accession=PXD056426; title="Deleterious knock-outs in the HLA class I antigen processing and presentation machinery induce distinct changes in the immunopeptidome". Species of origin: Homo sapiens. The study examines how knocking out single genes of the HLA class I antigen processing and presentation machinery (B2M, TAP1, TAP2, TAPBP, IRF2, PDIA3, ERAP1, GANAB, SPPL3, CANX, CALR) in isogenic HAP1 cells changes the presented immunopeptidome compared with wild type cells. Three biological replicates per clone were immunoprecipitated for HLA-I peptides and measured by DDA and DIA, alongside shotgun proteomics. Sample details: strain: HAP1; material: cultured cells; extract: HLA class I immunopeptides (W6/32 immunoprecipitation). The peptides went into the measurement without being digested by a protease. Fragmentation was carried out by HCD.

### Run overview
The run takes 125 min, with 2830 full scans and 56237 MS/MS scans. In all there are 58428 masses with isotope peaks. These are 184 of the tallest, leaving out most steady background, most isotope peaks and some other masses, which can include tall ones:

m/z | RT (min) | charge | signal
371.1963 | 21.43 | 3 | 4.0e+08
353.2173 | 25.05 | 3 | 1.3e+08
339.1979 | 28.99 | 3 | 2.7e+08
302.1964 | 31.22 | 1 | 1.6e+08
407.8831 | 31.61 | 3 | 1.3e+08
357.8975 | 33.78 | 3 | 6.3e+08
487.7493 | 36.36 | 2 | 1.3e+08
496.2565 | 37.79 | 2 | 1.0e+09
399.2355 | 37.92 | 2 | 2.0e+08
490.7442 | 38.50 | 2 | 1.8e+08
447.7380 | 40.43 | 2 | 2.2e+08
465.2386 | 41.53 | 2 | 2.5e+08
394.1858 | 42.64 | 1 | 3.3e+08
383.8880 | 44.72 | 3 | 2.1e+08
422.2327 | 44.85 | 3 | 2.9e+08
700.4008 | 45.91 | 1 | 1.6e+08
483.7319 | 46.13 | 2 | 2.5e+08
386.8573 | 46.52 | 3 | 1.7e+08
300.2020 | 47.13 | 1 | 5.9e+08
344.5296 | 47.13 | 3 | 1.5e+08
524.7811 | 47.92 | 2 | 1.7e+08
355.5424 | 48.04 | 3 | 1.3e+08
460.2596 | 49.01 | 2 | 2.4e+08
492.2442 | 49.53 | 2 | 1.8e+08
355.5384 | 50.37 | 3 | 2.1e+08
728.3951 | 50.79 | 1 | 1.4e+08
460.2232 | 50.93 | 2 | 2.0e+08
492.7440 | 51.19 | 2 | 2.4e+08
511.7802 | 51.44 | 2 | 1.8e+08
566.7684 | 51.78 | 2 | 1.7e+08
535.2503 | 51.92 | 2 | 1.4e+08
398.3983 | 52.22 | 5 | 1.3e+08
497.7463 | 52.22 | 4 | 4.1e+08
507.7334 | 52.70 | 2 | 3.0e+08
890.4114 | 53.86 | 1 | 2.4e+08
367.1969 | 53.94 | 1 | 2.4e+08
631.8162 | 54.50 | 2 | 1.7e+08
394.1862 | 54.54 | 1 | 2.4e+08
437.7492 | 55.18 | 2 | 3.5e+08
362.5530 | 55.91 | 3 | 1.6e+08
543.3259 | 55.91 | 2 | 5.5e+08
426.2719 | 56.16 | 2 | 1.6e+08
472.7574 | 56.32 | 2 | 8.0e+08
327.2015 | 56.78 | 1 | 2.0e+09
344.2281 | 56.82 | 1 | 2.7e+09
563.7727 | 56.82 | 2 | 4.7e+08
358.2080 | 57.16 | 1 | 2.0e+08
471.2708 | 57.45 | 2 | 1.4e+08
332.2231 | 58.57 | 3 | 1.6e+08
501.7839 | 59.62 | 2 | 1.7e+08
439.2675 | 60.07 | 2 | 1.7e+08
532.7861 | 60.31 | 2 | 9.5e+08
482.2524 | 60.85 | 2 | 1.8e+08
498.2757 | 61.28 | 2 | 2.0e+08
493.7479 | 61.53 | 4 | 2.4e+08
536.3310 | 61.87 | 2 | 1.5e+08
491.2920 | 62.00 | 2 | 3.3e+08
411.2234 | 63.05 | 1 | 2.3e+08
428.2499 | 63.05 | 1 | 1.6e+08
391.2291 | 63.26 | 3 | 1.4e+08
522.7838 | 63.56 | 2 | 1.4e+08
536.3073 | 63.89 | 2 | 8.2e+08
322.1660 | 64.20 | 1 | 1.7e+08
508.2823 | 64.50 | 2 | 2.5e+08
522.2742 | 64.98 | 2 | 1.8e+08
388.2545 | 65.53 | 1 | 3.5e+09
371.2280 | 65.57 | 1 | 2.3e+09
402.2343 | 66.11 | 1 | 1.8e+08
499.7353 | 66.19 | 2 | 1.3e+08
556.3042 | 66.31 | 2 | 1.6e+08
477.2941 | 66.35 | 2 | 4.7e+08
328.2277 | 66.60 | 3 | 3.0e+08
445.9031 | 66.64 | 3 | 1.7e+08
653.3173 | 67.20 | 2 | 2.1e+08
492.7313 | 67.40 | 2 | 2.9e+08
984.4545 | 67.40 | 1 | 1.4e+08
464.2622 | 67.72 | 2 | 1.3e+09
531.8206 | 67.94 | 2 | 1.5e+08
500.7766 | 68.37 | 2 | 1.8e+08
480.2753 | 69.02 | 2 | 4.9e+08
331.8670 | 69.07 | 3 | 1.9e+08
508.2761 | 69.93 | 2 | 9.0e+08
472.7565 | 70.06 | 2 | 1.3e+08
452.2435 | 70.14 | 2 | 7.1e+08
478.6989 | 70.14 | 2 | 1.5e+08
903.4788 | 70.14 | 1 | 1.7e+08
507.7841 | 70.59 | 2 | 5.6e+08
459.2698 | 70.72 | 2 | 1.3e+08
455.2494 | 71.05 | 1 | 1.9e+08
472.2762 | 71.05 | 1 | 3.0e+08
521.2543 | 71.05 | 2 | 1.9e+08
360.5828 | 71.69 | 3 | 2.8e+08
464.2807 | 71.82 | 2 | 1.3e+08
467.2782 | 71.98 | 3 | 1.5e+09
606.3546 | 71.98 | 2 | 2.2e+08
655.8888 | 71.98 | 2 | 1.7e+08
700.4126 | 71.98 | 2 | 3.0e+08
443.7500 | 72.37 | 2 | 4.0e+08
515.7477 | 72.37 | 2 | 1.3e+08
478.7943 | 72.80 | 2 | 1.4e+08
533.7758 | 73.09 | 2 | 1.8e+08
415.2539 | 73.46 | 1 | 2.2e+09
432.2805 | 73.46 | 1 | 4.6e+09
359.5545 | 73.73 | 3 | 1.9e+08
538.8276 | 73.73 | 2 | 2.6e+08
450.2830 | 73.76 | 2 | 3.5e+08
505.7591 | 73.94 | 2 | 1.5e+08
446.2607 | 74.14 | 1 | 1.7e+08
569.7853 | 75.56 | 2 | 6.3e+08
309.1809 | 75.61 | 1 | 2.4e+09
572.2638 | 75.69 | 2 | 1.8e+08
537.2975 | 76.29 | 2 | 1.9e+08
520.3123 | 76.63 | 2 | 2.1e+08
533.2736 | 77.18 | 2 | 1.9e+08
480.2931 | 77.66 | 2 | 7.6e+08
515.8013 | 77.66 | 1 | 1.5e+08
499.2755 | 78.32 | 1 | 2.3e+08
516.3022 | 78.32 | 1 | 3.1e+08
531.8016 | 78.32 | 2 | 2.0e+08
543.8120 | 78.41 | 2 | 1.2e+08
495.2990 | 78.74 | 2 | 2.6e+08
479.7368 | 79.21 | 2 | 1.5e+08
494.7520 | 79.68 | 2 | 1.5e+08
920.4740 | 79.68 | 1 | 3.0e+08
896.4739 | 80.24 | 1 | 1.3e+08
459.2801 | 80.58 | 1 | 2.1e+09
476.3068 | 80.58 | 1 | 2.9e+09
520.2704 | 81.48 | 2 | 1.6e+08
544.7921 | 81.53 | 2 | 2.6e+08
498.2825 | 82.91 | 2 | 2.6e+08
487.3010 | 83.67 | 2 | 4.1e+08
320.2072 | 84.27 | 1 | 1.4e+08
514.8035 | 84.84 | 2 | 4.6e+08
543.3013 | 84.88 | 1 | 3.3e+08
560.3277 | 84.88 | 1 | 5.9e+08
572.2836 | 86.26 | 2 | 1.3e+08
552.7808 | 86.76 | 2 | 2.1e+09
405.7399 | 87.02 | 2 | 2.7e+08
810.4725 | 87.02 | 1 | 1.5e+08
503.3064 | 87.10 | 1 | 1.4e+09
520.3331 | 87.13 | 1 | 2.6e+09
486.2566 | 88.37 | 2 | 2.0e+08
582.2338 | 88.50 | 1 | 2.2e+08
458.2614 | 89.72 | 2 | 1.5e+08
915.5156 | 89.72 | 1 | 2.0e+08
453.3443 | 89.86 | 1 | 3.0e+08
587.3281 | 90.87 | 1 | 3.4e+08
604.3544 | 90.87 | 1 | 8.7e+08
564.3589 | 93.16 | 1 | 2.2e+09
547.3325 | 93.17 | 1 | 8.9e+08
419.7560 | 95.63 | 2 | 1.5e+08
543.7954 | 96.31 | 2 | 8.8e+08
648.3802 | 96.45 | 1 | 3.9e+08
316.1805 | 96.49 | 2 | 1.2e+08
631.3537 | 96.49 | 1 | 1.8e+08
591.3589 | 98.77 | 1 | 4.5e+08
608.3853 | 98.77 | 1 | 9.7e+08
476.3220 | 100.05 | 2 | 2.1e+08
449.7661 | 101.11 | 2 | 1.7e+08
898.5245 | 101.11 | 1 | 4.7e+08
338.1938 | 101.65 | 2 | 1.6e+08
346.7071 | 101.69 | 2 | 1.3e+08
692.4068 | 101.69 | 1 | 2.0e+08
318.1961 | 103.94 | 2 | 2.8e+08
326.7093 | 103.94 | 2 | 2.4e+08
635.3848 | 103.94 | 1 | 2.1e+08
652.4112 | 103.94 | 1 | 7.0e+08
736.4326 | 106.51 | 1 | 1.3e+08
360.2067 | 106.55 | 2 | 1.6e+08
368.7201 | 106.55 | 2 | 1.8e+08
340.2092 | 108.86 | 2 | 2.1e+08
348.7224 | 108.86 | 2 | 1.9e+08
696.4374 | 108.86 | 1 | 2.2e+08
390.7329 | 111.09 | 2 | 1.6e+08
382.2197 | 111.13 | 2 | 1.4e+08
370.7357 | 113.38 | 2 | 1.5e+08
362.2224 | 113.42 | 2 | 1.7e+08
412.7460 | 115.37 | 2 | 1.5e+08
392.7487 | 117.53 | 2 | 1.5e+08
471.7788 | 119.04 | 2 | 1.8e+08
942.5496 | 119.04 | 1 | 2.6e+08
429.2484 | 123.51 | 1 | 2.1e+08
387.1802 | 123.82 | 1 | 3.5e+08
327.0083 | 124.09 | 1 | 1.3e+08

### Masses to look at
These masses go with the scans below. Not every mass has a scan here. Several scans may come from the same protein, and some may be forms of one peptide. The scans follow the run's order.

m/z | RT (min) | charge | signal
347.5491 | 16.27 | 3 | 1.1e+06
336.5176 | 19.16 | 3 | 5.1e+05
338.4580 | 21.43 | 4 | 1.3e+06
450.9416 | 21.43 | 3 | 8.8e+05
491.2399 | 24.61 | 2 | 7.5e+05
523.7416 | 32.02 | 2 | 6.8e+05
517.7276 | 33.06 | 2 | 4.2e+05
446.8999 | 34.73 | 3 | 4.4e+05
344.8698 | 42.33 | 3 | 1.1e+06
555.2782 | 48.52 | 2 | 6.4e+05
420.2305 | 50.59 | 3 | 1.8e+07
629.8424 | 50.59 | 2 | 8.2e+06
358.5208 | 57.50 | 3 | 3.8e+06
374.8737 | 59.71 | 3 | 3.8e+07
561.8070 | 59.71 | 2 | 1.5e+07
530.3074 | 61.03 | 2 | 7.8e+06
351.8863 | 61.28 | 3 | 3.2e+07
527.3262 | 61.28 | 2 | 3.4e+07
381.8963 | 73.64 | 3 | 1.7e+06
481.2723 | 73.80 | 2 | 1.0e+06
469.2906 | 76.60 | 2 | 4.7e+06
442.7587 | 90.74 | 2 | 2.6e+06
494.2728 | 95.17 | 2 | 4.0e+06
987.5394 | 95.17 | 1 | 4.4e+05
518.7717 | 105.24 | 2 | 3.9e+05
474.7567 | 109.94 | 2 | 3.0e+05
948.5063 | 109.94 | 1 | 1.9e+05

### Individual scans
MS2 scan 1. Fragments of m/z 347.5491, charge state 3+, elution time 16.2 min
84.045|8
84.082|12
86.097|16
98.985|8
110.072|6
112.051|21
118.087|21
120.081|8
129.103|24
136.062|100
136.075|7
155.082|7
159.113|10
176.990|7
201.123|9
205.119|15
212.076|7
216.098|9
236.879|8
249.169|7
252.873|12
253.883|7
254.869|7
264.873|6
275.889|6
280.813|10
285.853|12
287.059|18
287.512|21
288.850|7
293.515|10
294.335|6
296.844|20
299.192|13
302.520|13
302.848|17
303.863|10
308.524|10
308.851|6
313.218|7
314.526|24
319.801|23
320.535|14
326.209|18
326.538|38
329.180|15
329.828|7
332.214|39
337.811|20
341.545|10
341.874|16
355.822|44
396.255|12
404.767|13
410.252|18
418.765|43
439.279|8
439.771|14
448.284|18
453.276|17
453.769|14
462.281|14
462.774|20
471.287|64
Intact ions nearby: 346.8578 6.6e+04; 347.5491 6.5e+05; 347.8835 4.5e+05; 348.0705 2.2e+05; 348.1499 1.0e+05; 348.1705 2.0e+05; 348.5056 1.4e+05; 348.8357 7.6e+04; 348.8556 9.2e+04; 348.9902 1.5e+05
Matched peaks: {"y1+": 118.087, "y2+": 205.119, "b4++": 249.169, "b5++": 313.218, "b7++": 418.765, "b8++": 462.281, "b7-NH3++": 410.252, "b8-H2O++": 453.276, "b8-NH3++": 453.769, "p-H2O+++": 341.545, "p-NH3+++": 341.874, "imm(K-NH3)": 84.082, "imm(L/I)": 86.097}
Possible sequences:
1) RLARKPNSV | probable, 95%
Protein: Developmentally-regulated GTP-binding protein 2 (DRG2, P55039)

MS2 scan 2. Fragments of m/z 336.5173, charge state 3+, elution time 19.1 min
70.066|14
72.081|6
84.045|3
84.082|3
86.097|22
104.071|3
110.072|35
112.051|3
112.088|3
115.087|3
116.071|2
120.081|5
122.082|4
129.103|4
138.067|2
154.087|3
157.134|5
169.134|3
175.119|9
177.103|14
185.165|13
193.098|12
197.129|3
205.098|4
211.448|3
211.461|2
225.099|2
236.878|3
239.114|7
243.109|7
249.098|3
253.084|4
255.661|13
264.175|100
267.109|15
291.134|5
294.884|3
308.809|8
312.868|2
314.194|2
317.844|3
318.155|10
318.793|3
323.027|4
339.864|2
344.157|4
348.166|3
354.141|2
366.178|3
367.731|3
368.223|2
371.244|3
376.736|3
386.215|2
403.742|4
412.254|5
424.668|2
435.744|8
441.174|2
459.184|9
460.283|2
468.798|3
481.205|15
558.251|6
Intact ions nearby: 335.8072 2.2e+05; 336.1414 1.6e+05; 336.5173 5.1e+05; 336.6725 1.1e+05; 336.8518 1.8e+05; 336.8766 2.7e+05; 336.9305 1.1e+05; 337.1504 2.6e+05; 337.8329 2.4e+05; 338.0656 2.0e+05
Matched peaks: {"y1+": 175.119, "y4++": 264.175, "y7++": 435.744, "b2+": 267.109, "b3+": 366.178, "b4+": 481.205, "y2-NH3+": 314.194, "y4-NH3++": 255.661, "b2-H2O+": 249.098, "b3-H2O+": 348.166, "a2+": 239.114, "internal PV-CO": 169.134, "internal PV": 197.129, "imm(P)": 70.066, "imm(V)": 72.081, "imm(E-H2O)": 84.045, "imm(H)": 110.072, "imm(R-NH3)": 112.088}
Possible sequences:
1) HEVDPVRR | confident, 98%
Protein: G1/S-specific cyclin-D2 (CCND2, P30279)

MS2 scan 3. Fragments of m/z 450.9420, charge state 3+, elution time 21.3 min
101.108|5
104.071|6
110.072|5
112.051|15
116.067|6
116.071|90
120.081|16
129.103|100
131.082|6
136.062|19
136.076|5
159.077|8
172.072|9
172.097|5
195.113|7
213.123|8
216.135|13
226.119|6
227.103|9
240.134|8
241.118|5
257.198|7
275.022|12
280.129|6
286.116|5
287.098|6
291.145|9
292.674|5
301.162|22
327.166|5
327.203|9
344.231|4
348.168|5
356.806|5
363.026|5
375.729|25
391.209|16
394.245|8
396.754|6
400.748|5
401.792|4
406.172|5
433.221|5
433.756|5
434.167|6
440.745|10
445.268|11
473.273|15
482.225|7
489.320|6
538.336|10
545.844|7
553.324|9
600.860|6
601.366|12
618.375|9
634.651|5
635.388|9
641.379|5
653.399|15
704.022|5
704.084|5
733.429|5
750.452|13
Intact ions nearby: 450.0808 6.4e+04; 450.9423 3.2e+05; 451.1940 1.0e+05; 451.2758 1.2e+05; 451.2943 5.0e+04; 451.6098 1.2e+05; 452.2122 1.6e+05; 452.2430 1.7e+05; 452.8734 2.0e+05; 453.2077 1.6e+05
Matched peaks: {"y1+": 116.071, "y6+": 653.399, "y6++": 327.203, "y7+": 750.452, "y7++": 375.729, "b4+": 473.273, "b5+": 601.366, "b8++": 433.756, "b11++": 618.375, "y2-H2O+": 226.119, "y2-NH3+": 227.103, "y7-NH3+": 733.429, "y10-H2O++": 538.336, "b2-H2O+": 240.134, "b2-NH3+": 241.118, "b3-H2O+": 327.166, "b5-NH3++": 292.674, "a1+": 101.108, "p-NH3+++": 445.268, "internal SKK": 344.231, "internal KPPA": 394.245, "internal PPAKLQ": 635.388}
Possible sequences:
1) KESKKPPAKLQP | probable, 90%
Protein: Appetite-regulating hormone (GHRL, Q9UBU3)

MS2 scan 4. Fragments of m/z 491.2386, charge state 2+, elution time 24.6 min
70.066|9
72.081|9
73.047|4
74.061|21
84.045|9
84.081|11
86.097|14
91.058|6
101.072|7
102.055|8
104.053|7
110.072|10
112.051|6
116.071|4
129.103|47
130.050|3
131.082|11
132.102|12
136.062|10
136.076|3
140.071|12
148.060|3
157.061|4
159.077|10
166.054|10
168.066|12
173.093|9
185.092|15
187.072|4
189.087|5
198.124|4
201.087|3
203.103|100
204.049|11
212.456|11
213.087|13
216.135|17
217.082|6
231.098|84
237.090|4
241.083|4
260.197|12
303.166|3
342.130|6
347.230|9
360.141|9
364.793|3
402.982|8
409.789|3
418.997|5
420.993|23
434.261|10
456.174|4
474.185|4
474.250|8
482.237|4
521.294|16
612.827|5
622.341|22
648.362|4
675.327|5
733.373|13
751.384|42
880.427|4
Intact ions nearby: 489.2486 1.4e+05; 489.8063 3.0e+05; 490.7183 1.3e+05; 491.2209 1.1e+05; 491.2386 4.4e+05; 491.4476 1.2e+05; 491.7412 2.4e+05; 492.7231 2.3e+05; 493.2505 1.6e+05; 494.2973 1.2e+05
Matched peaks: {"y1+": 132.102, "y2+": 260.197, "y3+": 347.230, "y4+": 434.261, "y5+": 521.294, "y6+": 622.341, "y7+": 751.384, "y8+": 880.427, "b2+": 231.098, "b3+": 360.141, "y7-H2O+": 733.373, "b2-H2O+": 213.087, "b3-H2O+": 342.130, "a1+": 74.061, "a2+": 203.103, "p-H2O++": 482.237, "internal TS": 189.087, "internal SK-H2O": 198.124, "internal SK": 216.135, "internal SSK": 303.166, "imm(E-H2O)": 84.045, "imm(K-NH3)": 84.081, "imm(L/I)": 86.097, "imm(E)": 102.055}
Possible sequences:
1) TEETSSSKL | probable, 90%
Protein: Craniofacial development protein 1 (CFDP1, Q9UEE9)

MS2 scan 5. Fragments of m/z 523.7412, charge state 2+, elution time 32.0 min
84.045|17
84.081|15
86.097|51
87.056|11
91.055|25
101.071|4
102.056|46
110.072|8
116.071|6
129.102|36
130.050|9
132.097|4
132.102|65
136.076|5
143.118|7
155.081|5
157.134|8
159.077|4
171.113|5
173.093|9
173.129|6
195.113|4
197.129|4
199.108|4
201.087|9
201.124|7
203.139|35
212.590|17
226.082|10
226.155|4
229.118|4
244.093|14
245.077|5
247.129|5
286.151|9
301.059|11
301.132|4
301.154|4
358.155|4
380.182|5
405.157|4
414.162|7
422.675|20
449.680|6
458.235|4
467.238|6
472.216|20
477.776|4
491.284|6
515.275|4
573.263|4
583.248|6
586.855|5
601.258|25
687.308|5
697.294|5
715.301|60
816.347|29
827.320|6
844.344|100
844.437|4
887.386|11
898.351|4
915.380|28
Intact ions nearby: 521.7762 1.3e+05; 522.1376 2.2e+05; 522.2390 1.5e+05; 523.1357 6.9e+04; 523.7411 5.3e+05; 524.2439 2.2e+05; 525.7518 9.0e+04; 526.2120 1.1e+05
Matched peaks: {"y1+": 132.102, "y2+": 203.139, "b2+": 286.151, "b4+": 472.216, "b5+": 601.258, "b5++": 301.132, "b6+": 715.301, "b6++": 358.155, "b7+": 844.344, "b7++": 422.675, "b8+": 915.380, "b5-H2O+": 583.248, "b6-H2O+": 697.294, "b7-NH3+": 827.320, "b7-NH3++": 414.162, "b8-NH3+": 898.351, "b8-NH3++": 449.680, "a5+": 573.263, "a6+": 687.308, "a7+": 816.347, "a8+": 887.386, "internal EA-CO": 173.093, "internal EA": 201.087, "internal EN-H2O": 226.082, "internal EN": 244.093, "imm(E-H2O)": 84.045, "imm(L/I)": 86.097, "imm(N)": 87.056, "imm(E)": 102.056}
Possible sequences:
1) REGEENEAL | confident, 99%
Protein: Ubiquitin carboxyl-terminal hydrolase 48 (USP48, Q86UV5)

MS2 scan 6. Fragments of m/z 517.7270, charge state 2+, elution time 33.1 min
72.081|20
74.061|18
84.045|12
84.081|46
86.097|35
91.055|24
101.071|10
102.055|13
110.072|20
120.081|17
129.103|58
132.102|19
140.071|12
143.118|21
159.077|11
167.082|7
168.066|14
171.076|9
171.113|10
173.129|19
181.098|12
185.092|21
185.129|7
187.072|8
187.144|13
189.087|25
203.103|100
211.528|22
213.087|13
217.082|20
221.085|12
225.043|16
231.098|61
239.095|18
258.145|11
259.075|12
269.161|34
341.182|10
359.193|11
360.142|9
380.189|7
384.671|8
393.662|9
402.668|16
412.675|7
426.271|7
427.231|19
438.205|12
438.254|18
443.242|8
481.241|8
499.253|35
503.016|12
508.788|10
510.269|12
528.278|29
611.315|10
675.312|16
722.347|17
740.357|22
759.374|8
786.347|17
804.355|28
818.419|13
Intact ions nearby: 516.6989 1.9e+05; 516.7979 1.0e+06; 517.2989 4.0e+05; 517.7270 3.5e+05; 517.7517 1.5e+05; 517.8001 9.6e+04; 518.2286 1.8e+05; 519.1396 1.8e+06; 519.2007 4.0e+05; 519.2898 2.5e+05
Matched peaks: {"y1+": 132.102, "y2+": 269.161, "y4+": 427.231, "y5+": 528.278, "y6+": 675.312, "y7+": 804.355, "b2+": 231.098, "b3+": 360.142, "y5-H2O+": 510.269, "y6-CH4SO+": 611.315, "y7-CH4SO+": 740.357, "y7-H2O+": 786.347, "b2-H2O+": 213.087, "a1+": 74.061, "a2+": 203.103, "imm(E-H2O)": 84.045, "imm(L/I)": 86.097, "imm(E)": 102.055, "imm(H)": 110.072}
Possible sequences:
1) TEEM(+15.99)TGTHL | confident, 99%
Protein: Zinc finger MYM-type protein 1 (ZMYM1, Q5SVZ6)

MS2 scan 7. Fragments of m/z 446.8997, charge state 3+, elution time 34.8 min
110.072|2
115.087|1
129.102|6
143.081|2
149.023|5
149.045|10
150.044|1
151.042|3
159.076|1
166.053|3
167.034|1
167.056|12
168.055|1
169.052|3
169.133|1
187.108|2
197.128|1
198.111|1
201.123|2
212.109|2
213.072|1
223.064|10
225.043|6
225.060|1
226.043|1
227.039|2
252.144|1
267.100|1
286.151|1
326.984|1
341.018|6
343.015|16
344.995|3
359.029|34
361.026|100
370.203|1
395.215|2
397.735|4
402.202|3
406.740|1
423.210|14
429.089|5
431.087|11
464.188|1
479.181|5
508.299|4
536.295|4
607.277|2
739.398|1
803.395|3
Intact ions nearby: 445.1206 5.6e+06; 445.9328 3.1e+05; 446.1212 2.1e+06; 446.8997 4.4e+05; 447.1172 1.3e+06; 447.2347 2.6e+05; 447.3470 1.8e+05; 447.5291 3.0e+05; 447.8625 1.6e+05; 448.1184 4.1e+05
Matched peaks: {"y1+": 166.053, "y2+": 267.100, "y4+": 479.181, "y5+": 607.277, "y7+": 803.395, "y7++": 402.202, "b2+": 286.151, "b3+": 423.210, "b3++": 212.109, "b4+": 536.295, "y7-CH4SO+": 739.398, "y7-CH4SO++": 370.203, "a3+": 395.215, "a4+": 508.299, "imm(H)": 110.072}
Possible sequences:
1) REHLPVKPDTM(+15.99) | probable, 90%
Protein: Protein DENND6A (DENND6A, Q8IWF6)

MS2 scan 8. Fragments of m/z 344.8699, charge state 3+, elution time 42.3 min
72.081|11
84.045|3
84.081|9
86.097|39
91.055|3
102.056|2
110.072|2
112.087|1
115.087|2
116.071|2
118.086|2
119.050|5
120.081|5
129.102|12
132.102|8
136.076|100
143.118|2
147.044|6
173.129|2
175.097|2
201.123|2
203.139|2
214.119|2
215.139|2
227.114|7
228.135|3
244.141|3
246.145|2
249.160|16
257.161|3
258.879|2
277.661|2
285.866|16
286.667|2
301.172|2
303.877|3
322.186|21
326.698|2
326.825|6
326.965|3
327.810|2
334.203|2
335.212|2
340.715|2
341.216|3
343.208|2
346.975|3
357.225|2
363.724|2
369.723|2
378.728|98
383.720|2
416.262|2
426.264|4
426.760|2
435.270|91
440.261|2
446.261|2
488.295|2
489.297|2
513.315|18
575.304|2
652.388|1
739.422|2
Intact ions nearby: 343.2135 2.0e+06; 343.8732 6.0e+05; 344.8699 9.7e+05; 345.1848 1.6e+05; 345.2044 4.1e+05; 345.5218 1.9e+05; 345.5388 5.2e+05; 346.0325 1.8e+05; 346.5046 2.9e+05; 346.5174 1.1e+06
Matched peaks: {"y1+": 132.102, "y2+": 203.139, "y4+": 416.262, "y5+": 513.315, "y5++": 257.161, "y6++": 335.212, "y7++": 378.728, "y8++": 435.270, "y6-NH3+": 652.388, "y6-NH3++": 326.698, "y7-NH3+": 739.422, "y7-H2O++": 369.723, "y8-H2O++": 426.264, "y8-NH3++": 426.760, "a2+": 249.160, "internal LS-CO": 173.129, "internal LS": 201.123, "internal SR": 244.141, "internal LSR": 357.225, "imm(L/I)": 86.097, "imm(R-NH3)": 112.087, "imm(Y)": 136.076}
Possible sequences:
1) YLSRPGRAL | confident, 99%
Protein: Plexin-A1 (PLXNA1, Q9UIW2)

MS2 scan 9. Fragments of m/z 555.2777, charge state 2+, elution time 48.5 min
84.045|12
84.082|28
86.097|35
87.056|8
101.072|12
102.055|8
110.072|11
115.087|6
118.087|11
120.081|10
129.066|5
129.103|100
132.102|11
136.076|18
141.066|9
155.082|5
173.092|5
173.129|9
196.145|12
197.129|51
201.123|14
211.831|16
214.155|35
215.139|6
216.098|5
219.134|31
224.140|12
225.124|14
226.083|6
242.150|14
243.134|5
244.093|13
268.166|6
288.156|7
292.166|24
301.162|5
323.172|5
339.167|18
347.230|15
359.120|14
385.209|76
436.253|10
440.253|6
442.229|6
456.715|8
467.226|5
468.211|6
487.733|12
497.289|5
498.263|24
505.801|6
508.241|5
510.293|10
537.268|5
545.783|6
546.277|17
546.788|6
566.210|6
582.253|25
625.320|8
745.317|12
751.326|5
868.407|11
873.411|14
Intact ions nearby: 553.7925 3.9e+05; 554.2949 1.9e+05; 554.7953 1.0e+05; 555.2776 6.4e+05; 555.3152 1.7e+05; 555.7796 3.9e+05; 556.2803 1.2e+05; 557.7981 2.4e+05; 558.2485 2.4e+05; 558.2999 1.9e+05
Matched peaks: {"y1+": 118.087, "y2+": 219.134, "y3+": 347.230, "y4+": 510.293, "y5+": 625.320, "y7+": 868.407, "b2+": 242.150, "y2-H2O+": 201.123, "b2-H2O+": 224.140, "b2-NH3+": 225.124, "b3-NH3+": 339.167, "b4-H2O+": 467.226, "b4-NH3+": 468.211, "b5-H2O+": 582.253, "b6-H2O+": 745.317, "b7-H2O+": 873.411, "b8-H2O++": 487.733, "a1+": 101.072, "a2+": 214.155, "p-H2O++": 546.277, "internal NED": 359.120, "internal DYKT": 508.241, "imm(E-H2O)": 84.045, "imm(K-NH3)": 84.082, "imm(L/I)": 86.097, "imm(N)": 87.056, "imm(E)": 102.055, "imm(Y)": 136.076}
Possible sequences:
1) QLNEDYKTV | confident, 99%
Protein: Ubiquitin carboxyl-terminal hydrolase 48 (USP48, Q86UV5)

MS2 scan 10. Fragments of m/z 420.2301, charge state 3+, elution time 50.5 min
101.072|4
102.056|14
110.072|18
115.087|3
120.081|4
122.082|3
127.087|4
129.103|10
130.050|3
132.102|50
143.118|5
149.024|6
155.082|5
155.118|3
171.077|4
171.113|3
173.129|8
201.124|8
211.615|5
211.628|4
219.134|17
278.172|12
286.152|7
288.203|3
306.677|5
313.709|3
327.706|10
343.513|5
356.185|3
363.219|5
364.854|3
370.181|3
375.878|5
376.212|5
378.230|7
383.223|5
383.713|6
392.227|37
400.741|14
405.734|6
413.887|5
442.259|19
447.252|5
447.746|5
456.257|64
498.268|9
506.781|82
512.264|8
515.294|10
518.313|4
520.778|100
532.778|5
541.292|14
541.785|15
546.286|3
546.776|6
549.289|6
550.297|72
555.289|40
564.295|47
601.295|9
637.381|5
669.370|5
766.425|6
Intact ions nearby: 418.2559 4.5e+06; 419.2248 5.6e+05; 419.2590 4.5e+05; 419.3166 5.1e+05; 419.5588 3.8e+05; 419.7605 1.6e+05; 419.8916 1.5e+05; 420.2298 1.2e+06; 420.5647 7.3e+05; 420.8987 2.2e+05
Matched peaks: {"y1+": 132.102, "y2+": 219.134, "b2+": 286.152, "b4++": 278.172, "b5++": 327.706, "b6++": 392.227, "b7++": 456.257, "b8++": 520.778, "b9++": 564.295, "y2-H2O+": 201.124, "b5-NH3+": 637.381, "b6-NH3+": 766.425, "b6-H2O++": 383.223, "b6-NH3++": 383.713, "b7-H2O++": 447.252, "b7-NH3++": 447.746, "b8-NH3++": 512.264, "b9-H2O++": 555.289, "imm(Q)": 101.072, "imm(E)": 102.056}
Possible sequences:
1) RELRVEQESL | confident, 99%
Protein: Ataxin-10 (ATXN10, Q9UBB4)

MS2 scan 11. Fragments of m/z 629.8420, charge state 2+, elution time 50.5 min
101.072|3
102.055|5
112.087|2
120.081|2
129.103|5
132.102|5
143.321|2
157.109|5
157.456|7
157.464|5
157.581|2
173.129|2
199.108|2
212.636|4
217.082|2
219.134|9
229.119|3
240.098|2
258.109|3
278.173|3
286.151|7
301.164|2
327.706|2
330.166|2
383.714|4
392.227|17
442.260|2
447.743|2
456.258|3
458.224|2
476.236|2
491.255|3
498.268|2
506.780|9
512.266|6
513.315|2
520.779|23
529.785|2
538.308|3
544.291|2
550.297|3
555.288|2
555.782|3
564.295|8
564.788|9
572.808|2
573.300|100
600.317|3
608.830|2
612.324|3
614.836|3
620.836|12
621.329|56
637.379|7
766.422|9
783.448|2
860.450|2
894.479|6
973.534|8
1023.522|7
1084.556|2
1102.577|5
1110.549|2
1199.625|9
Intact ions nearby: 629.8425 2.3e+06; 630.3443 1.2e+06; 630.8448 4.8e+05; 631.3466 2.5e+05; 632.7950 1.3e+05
Same neutral mass as scan 10, in a different charge state and at about the same time. Shared peaks include that scan's b2+, b5++, b6++, b7++, b8++, b9++, y1+ and y2+.
Matched peaks: {"y1+": 132.102, "y2+": 219.134, "y4+": 476.236, "y7+": 860.450, "y8+": 973.534, "y9+": 1102.577, "b2+": 286.151, "b5++": 327.706, "b6+": 783.448, "b6++": 392.227, "b7++": 456.258, "b8++": 520.779, "b9++": 564.295, "y3-H2O+": 330.166, "y4-H2O+": 458.224, "y9-H2O+": 1084.556, "b4-NH3+": 538.308, "b5-NH3+": 637.379, "b6-NH3+": 766.422, "b6-NH3++": 383.714, "b7-NH3+": 894.479, "b7-NH3++": 447.743, "b8-NH3+": 1023.522, "b8-NH3++": 512.266, "b9-NH3+": 1110.549, "b9-H2O++": 555.288, "b9-NH3++": 555.782, "p-H2O++": 620.836, "p-NH3++": 621.329, "internal ES": 217.082, "internal VE": 229.119, "internal EQ-H2O": 240.098, "internal EQ": 258.109, "imm(Q)": 101.072, "imm(E)": 102.055, "imm(R-NH3)": 112.087}
Possible sequences:
1) RELRVEQESL | confident, 99%
Protein: Ataxin-10 (ATXN10, Q9UBB4)

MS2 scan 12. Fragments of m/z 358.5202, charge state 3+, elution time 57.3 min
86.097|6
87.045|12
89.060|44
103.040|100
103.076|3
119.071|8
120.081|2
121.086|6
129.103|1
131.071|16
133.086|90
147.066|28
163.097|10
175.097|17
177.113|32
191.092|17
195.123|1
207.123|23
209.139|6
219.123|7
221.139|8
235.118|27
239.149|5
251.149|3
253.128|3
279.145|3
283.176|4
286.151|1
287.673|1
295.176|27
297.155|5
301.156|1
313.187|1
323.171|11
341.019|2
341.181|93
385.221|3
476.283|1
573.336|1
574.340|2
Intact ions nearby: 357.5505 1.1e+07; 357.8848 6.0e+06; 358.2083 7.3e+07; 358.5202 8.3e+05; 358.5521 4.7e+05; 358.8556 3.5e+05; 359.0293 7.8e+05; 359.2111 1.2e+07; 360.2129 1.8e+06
Matched peaks: none made
Possible sequences: no confident match

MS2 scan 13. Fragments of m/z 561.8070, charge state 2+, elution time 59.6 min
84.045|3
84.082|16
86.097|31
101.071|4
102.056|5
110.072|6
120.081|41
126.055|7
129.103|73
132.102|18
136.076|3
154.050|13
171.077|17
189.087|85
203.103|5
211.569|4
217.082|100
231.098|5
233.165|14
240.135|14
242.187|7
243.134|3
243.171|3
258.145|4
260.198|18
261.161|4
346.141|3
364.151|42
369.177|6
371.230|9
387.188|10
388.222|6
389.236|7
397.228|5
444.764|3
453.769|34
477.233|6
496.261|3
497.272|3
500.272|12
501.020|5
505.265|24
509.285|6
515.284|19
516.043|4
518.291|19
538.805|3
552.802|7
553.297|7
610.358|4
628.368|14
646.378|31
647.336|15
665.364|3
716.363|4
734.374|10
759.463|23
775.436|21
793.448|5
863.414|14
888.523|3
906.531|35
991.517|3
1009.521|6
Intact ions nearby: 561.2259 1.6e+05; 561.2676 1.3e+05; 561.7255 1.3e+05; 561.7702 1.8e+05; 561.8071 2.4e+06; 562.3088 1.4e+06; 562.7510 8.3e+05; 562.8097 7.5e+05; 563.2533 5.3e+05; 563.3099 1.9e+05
Matched peaks: {"y1+": 132.102, "y2+": 260.198, "y3+": 389.236, "y5+": 646.378, "y6+": 759.463, "y7+": 906.531, "y7++": 453.769, "b2+": 217.082, "b3+": 364.151, "b4+": 477.233, "b6+": 734.374, "b7+": 863.414, "b8+": 991.517, "b8++": 496.261, "y2-H2O+": 242.187, "y2-NH3+": 243.171, "y3-H2O+": 371.230, "y4-H2O+": 500.272, "y5-H2O+": 628.368, "y7-H2O+": 888.523, "y7-H2O++": 444.764, "y8-H2O++": 509.285, "b3-H2O+": 346.141, "b6-H2O+": 716.363, "a2+": 189.087, "p-H2O++": 552.802, "p-NH3++": 553.297, "internal FL-CO": 233.165, "internal KE-H2O": 240.135, "internal KE": 258.145, "internal FL": 261.161, "internal KEE-H2O": 369.177, "internal KEE": 387.188, "internal KEEK": 515.284, "imm(E-H2O)": 84.045, "imm(K-NH3)": 84.082, "imm(L/I)": 86.097, "imm(E)": 102.056, "imm(F)": 120.081}
Possible sequences:
1) SEFLKEEKL | confident, 99%
Protein: Ubiquitin carboxyl-terminal hydrolase 48 (USP48, Q86UV5)

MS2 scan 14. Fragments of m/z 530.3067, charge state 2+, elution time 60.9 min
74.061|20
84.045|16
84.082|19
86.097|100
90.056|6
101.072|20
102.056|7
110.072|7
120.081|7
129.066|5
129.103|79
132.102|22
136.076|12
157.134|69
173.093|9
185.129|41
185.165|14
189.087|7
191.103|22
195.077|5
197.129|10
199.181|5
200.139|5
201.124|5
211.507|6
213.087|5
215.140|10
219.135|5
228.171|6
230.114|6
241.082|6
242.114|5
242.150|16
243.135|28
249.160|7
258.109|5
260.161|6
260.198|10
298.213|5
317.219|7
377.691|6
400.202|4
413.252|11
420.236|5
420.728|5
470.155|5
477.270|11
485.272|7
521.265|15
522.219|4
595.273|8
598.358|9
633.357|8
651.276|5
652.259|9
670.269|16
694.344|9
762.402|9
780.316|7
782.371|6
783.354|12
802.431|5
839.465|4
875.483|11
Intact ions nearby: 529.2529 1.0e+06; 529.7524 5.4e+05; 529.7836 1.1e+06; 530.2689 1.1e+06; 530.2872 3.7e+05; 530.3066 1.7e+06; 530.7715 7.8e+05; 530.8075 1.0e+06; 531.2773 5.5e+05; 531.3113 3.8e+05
Matched peaks: {"y1+": 90.056, "y2+": 191.103, "y6+": 633.357, "y7+": 762.402, "y8+": 875.483, "b2+": 185.129, "b3+": 298.213, "y2-H2O+": 173.093, "b9-NH3++": 477.270, "a2+": 157.134, "internal LEKN": 485.272, "imm(T)": 74.061, "imm(E-H2O)": 84.045, "imm(K-NH3)": 84.082, "imm(L/I)": 86.097, "imm(E)": 102.056}
Possible sequences:
1) ALLEKNLSTA | likely, 75%
2) IAIEKASGVAT | unlikely, 15%
Another sequence also explains some of the peaks.
Protein: Prefoldin subunit 3 (VBP1, P61758), if the peptide is right

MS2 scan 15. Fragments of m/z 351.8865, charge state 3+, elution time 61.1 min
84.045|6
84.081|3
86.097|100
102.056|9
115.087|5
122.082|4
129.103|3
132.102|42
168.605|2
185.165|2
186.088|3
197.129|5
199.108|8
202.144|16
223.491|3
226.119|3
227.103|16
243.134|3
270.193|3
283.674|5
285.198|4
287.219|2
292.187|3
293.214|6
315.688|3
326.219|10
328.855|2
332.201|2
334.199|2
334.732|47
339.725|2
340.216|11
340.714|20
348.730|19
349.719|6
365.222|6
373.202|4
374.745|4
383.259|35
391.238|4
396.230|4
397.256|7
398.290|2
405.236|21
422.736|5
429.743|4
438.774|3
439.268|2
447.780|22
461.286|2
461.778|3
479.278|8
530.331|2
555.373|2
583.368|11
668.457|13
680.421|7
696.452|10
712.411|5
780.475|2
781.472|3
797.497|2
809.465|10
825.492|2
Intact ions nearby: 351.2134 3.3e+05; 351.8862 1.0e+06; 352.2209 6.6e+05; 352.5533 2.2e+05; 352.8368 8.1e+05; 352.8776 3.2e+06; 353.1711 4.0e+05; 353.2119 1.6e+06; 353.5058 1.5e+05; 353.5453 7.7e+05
Matched peaks: {"y1+": 132.102, "b2+": 270.193, "b3+": 398.290, "b5+": 583.368, "b5++": 292.187, "b6+": 696.452, "b6++": 348.730, "b7++": 397.256, "b8++": 461.778, "y2-H2O+": 243.134, "b5-NH3++": 283.674, "b6-H2O++": 339.725, "b6-NH3++": 340.216, "a5+": 555.373, "a6+": 668.457, "imm(E-H2O)": 84.045, "imm(K-NH3)": 84.081, "imm(L/I)": 86.097, "imm(E)": 102.056}
Possible sequences:
1) RLKGQIPEI | confident, 99%
Protein: Prefoldin subunit 3 (VBP1, P61758)

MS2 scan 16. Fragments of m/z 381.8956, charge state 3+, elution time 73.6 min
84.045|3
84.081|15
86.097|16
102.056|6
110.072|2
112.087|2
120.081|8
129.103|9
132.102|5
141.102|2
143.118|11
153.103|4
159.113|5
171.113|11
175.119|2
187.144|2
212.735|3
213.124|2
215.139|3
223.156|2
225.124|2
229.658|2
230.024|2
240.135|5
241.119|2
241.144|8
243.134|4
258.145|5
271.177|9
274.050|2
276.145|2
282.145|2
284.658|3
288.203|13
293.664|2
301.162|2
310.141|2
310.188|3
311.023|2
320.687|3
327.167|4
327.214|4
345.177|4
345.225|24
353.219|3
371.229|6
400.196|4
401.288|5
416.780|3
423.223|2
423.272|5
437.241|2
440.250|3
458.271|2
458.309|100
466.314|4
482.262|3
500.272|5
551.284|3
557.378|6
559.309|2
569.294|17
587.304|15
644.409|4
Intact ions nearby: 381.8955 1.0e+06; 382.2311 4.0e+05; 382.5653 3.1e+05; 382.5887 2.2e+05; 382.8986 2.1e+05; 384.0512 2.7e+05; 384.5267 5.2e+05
Matched peaks: {"y1+": 132.102, "y2+": 288.203, "y3+": 401.288, "y4+": 458.309, "y4++": 229.658, "y5+": 557.378, "y6+": 644.409, "b2+": 258.145, "b3+": 371.229, "b4+": 500.272, "b5+": 587.304, "y2-NH3+": 271.177, "b2-H2O+": 240.135, "b2-NH3+": 241.119, "b3-H2O+": 353.219, "b4-H2O+": 482.262, "b5-H2O+": 569.294, "a5+": 559.309, "internal GI-CO": 143.118, "internal GI": 171.113, "internal EL-CO": 215.139, "internal EL-H2O": 225.124, "internal EL": 243.134, "internal GIR": 327.214, "imm(E-H2O)": 84.045, "imm(K-NH3)": 84.081, "imm(L/I)": 86.097, "imm(E)": 102.056, "imm(R-NH3)": 112.087}
Possible sequences:
1) KELESVGIRL | confident, 99%
Protein: Developmentally-regulated GTP-binding protein 2 (DRG2, P55039)

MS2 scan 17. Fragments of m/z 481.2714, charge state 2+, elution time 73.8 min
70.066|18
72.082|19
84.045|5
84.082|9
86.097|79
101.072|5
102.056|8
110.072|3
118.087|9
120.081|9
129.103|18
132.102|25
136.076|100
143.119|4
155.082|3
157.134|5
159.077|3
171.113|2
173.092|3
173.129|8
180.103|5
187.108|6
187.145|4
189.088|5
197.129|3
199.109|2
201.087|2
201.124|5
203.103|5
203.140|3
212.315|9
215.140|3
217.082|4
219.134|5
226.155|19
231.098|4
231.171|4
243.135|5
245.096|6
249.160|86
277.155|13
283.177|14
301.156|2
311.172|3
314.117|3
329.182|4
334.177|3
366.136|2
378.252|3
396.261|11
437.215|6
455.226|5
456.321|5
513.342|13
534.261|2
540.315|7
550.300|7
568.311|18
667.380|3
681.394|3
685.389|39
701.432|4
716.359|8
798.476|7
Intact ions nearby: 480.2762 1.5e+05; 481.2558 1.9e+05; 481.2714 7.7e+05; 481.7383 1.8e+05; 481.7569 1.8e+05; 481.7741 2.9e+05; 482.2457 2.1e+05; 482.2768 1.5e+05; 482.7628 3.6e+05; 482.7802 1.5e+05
Matched peaks: {"y1+": 118.087, "y2+": 231.171, "y4+": 456.321, "y5+": 513.342, "y7+": 685.389, "y8+": 798.476, "b2+": 277.155, "b3+": 334.177, "y7-H2O+": 667.380, "a2+": 249.160, "internal LG-CO": 143.119, "internal GP": 155.082, "internal LG": 171.113, "internal PK": 226.155, "internal GPK": 283.177, "internal GPKL": 396.261, "imm(P)": 70.066, "imm(V)": 72.082, "imm(K-NH3)": 84.082, "imm(L/I)": 86.097, "imm(Y)": 136.076}
Possible sequences:
1) YLGDGPKLV | confident, 99%
Protein: 26S proteasome regulatory subunit 4 (PSMC1, P62191)

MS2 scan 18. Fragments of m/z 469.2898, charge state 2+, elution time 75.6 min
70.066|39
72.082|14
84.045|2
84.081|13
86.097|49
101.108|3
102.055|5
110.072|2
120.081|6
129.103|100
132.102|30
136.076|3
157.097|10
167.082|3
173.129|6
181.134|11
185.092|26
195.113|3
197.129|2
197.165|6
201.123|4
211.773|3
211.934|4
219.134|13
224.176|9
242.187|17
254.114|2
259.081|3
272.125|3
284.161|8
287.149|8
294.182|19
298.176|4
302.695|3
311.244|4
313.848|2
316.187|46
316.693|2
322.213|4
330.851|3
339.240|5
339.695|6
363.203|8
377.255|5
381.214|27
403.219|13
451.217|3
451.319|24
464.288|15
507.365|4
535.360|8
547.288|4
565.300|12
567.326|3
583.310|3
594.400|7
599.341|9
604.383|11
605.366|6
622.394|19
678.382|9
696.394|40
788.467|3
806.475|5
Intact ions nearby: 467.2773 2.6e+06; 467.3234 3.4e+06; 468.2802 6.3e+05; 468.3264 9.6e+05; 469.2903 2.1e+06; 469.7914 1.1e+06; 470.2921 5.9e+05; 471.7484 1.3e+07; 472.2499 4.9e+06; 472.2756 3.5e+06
Matched peaks: {"y1+": 132.102, "y2+": 219.134, "y3+": 316.187, "y4+": 403.219, "y6+": 599.341, "y7+": 696.394, "b2+": 242.187, "b3+": 339.240, "b5+": 535.360, "b6+": 622.394, "b8+": 806.475, "y2-H2O+": 201.123, "y3-H2O+": 298.176, "y7-H2O+": 678.382, "b2-H2O+": 224.176, "b3-NH3+": 322.213, "b6-H2O+": 604.383, "b6-NH3+": 605.366, "b6-H2O++": 302.695, "b8-H2O+": 788.467, "a1+": 101.108, "a3+": 311.244, "a5+": 507.365, "a6+": 594.400, "internal SP-CO": 157.097, "internal SP-H2O": 167.082, "internal SP": 185.092, "internal PP": 195.113, "internal PV": 197.129, "internal SPS-H2O": 254.114, "internal SPS": 272.125, "internal PVS": 284.161, "internal PPV": 294.182, "internal PPVS": 381.214, "internal PPVSPS": 565.300, "imm(P)": 70.066, "imm(V)": 72.082, "imm(K-NH3)": 84.081, "imm(L/I)": 86.097}
Possible sequences:
1) KIPPVSPSI | confident, 99%
Protein: Arrestin domain-containing protein 3 (ARRDC3, Q96B67)

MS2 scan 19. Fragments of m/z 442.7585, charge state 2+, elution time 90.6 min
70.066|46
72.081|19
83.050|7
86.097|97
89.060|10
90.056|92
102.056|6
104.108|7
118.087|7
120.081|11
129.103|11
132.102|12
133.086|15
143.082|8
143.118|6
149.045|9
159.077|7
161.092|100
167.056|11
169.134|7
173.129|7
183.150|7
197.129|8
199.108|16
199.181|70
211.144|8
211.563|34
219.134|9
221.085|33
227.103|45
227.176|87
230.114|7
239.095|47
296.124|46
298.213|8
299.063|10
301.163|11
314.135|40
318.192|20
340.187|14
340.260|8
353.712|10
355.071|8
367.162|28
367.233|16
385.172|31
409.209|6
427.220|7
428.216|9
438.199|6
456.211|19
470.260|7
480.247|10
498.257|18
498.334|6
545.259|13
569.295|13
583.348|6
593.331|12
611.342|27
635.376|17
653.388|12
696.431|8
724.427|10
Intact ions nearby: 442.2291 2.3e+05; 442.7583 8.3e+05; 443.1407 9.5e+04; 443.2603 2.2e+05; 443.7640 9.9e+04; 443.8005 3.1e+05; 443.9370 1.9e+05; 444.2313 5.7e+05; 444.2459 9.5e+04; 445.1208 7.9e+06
Matched peaks: {"y1+": 90.056, "y2+": 161.092, "y6+": 545.259, "b2+": 227.176, "b3+": 340.260, "b6+": 653.388, "b7+": 724.427, "y2-H2O+": 143.082, "b6-H2O+": 635.376, "a2+": 199.181, "a7+": 696.431, "internal SA": 159.077, "internal LP-CO": 183.150, "internal PE-CO": 199.108, "internal LP": 211.144, "internal PE": 227.103, "internal SAA": 230.114, "internal PES-H2O": 296.124, "internal PES": 314.135, "internal LPE": 340.187, "internal PESA": 385.172, "internal LPES": 427.220, "internal PESAA": 456.211, "imm(P)": 70.066, "imm(L/I)": 86.097, "imm(E)": 102.056}
Possible sequences:
1) LLLPESAAA | likely, 80%
2) LPESIIAAA | unlikely, 15%
Another sequence also explains some of the peaks.
Protein: Tyrosine-protein kinase receptor TYRO3 (TYRO3, Q06418), if the peptide is right

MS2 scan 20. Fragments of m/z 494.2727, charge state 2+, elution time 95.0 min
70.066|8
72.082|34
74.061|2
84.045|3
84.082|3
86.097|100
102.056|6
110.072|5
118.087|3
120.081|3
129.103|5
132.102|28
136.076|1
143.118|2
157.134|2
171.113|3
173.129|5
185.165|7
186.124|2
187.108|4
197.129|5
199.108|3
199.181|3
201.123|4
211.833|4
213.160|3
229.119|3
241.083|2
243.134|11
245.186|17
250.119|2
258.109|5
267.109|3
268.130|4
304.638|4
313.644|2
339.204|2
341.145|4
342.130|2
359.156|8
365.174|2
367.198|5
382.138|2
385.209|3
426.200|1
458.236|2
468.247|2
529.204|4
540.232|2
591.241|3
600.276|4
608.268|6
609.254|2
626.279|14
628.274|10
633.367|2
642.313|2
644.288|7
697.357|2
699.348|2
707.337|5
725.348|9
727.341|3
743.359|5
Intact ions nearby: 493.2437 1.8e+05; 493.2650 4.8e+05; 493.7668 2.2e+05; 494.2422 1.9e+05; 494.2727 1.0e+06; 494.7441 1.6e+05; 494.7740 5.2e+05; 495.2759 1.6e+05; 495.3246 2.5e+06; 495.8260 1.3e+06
Matched peaks: {"y1+": 132.102, "y2+": 245.186, "b2+": 258.109, "b3+": 359.156, "b6+": 644.288, "b7+": 743.359, "b2-NH3+": 241.083, "b3-H2O+": 341.145, "b3-NH3+": 342.130, "b5-NH3+": 540.232, "b6-H2O+": 626.279, "b7-H2O+": 725.348, "internal TP-CO": 171.113, "internal VL-CO": 185.165, "internal SV": 187.108, "internal TP": 199.108, "internal VL": 213.160, "internal PTSV": 385.209, "imm(P)": 70.066, "imm(V)": 72.082, "imm(T)": 74.061, "imm(E-H2O)": 84.045, "imm(L/I)": 86.097, "imm(E)": 102.056}
Possible sequences:
1) QETPTSVLL | confident, 98%
Protein: Antiviral innate immune response effector IFIT1 (IFIT1, P09914)

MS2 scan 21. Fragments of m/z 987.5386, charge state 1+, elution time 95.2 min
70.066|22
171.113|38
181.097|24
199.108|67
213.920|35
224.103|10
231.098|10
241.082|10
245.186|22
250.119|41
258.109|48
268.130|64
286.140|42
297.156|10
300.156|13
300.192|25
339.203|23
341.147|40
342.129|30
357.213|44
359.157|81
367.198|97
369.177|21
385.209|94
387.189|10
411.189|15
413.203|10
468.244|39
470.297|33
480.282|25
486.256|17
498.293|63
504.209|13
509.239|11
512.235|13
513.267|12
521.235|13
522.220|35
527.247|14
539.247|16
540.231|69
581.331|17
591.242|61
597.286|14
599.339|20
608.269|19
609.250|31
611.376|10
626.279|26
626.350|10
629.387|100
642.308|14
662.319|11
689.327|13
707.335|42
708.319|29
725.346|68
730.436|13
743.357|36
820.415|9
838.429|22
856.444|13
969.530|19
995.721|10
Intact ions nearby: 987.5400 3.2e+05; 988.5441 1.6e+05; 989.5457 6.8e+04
The same neutral mass as scan 20, at another charge and at about the same time. Shared peaks include that scan's b2+, b3+, b7+ and y2+.
Matched peaks: {"y2+": 245.186, "y6+": 629.387, "y7+": 730.436, "b2+": 258.109, "b3+": 359.157, "b7+": 743.357, "b8+": 856.444, "y6-H2O+": 611.376, "b5-H2O+": 539.247, "b5-NH3+": 540.231, "b6-H2O+": 626.279, "b7-H2O+": 725.346, "b8-H2O+": 838.429, "p-H2O+": 969.530, "internal PTS-H2O": 268.130, "internal PTS": 286.140, "internal TPT": 300.156, "internal SVL": 300.192, "internal PTSV": 385.209, "internal TPTS": 387.189, "internal PTSVL": 498.293, "imm(P)": 70.066}
Possible sequences:
1) QETPTSVLL | confident, 98%
Protein: Antiviral innate immune response effector IFIT1 (IFIT1, P09914)

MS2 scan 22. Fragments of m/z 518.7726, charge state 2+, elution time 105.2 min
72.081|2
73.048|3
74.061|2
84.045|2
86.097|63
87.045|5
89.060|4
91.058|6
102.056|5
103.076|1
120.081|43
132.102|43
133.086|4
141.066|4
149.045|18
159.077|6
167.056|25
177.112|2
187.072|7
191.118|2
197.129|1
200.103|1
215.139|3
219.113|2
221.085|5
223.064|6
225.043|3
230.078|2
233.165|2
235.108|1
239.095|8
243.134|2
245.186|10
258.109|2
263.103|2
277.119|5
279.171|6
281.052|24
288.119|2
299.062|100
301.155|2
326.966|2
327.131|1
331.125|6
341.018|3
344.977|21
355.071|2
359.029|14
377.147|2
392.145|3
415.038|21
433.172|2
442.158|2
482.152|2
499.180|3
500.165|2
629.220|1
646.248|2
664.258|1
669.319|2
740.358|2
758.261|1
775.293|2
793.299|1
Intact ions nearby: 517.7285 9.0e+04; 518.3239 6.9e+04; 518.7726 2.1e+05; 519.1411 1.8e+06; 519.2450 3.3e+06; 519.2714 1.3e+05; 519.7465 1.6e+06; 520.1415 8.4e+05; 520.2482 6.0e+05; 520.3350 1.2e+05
Matched peaks: {"y1+": 132.102, "y2+": 279.171, "b2+": 258.109, "b3-H2O+": 327.131, "b7-H2O+": 669.319, "b8-H2O+": 740.358, "internal GAA": 200.103, "imm(T)": 74.061, "imm(E-H2O)": 84.045, "imm(L/I)": 86.097, "imm(E)": 102.056, "imm(F)": 120.081}
Possible sequences:
1) QESTIGAAFL | probable, 85%
Protein: Ras-related protein Rab-5A (RAB5A, P20339) (or a close relative)

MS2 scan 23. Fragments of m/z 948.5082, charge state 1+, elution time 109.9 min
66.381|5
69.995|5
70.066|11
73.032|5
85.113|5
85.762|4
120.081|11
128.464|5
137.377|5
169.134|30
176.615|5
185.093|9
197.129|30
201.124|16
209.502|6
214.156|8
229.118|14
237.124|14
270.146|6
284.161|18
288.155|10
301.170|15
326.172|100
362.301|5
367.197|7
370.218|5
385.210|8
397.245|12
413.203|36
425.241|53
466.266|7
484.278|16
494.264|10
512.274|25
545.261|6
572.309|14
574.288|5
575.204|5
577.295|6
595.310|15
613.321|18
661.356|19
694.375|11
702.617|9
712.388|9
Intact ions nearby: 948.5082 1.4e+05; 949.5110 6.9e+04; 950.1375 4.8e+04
Matched peaks: {"y2+": 237.124, "y6+": 661.356, "b2+": 201.124, "b3+": 288.155, "b4+": 385.210, "b5+": 484.278, "b6+": 613.321, "b7+": 712.388, "b4-H2O+": 367.197, "b5-H2O+": 466.266, "b6-H2O+": 595.310, "b7-H2O+": 694.375, "internal SPV": 284.161, "internal PVE": 326.172, "internal LSPV": 397.245, "internal SPVE": 413.203, "internal PVEV": 425.241, "internal PVEVF": 572.309, "imm(P)": 70.066, "imm(F)": 120.081}
Possible sequences:
1) SLSPVEVFA | confident, 99%
Protein: Kinetochore-associated protein DSN1 homolog (DSN1, Q9H410)

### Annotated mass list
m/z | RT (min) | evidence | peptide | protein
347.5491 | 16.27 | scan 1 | RLARKPNSV | DRG2
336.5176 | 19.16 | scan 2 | HEVDPVRR | CCND2
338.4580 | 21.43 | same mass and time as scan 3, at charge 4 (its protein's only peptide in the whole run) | KESKKPPAKLQP | GHRL (rests on one peptide)
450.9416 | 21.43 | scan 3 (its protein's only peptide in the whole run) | KESKKPPAKLQP | GHRL (rests on one peptide)
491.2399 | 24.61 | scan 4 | TEETSSSKL | CFDP1
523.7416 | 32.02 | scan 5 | REGEENEAL | USP48
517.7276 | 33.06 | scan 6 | TEEM(+15.99)TGTHL | ZMYM1
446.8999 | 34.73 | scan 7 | REHLPVKPDTM(+15.99) | DENND6A
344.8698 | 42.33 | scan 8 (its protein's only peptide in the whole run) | YLSRPGRAL | PLXNA1 (rests on one peptide)
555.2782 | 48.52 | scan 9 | QLNEDYKTV | USP48
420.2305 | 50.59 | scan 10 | RELRVEQESL | ATXN10
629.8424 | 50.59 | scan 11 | RELRVEQESL | ATXN10
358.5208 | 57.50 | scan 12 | not assigned | -
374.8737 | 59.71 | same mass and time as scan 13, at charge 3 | SEFLKEEKL | USP48
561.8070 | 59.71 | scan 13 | SEFLKEEKL | USP48
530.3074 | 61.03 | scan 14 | ALLEKNLSTA (uncertain) | VBP1, if the peptide is right
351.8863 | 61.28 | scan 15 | RLKGQIPEI | VBP1
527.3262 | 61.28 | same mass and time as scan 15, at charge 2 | RLKGQIPEI | VBP1
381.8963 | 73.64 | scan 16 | KELESVGIRL | DRG2
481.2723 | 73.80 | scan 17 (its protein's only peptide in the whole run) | YLGDGPKLV | PSMC1 (rests on one peptide)
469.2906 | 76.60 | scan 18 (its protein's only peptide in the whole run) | KIPPVSPSI | ARRDC3 (rests on one peptide)
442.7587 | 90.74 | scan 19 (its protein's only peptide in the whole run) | LLLPESAAA (uncertain) | TYRO3, if the peptide is right (rests on one peptide)
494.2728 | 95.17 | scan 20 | QETPTSVLL | IFIT1
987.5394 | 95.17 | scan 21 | QETPTSVLL | IFIT1
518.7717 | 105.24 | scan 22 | QESTIGAAFL | RAB5A (or a close relative)
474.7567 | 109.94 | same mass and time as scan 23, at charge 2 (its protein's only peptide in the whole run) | SLSPVEVFA | DSN1 (rests on one peptide)
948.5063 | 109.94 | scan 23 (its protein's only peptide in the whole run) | SLSPVEVFA | DSN1 (rests on one peptide)

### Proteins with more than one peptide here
- Scans 1 and 16: 2 peptides of Developmentally-regulated GTP-binding protein 2 (DRG2, P55039). These scans cover residues 161-170 and 258-266 of its 364 residues.
- Scans 5, 9 and 13: 3 peptides of Ubiquitin carboxyl-terminal hydrolase 48 (USP48, Q86UV5). These scans cover residues 254-262, 570-578 and 700-708 of its 1035 residues.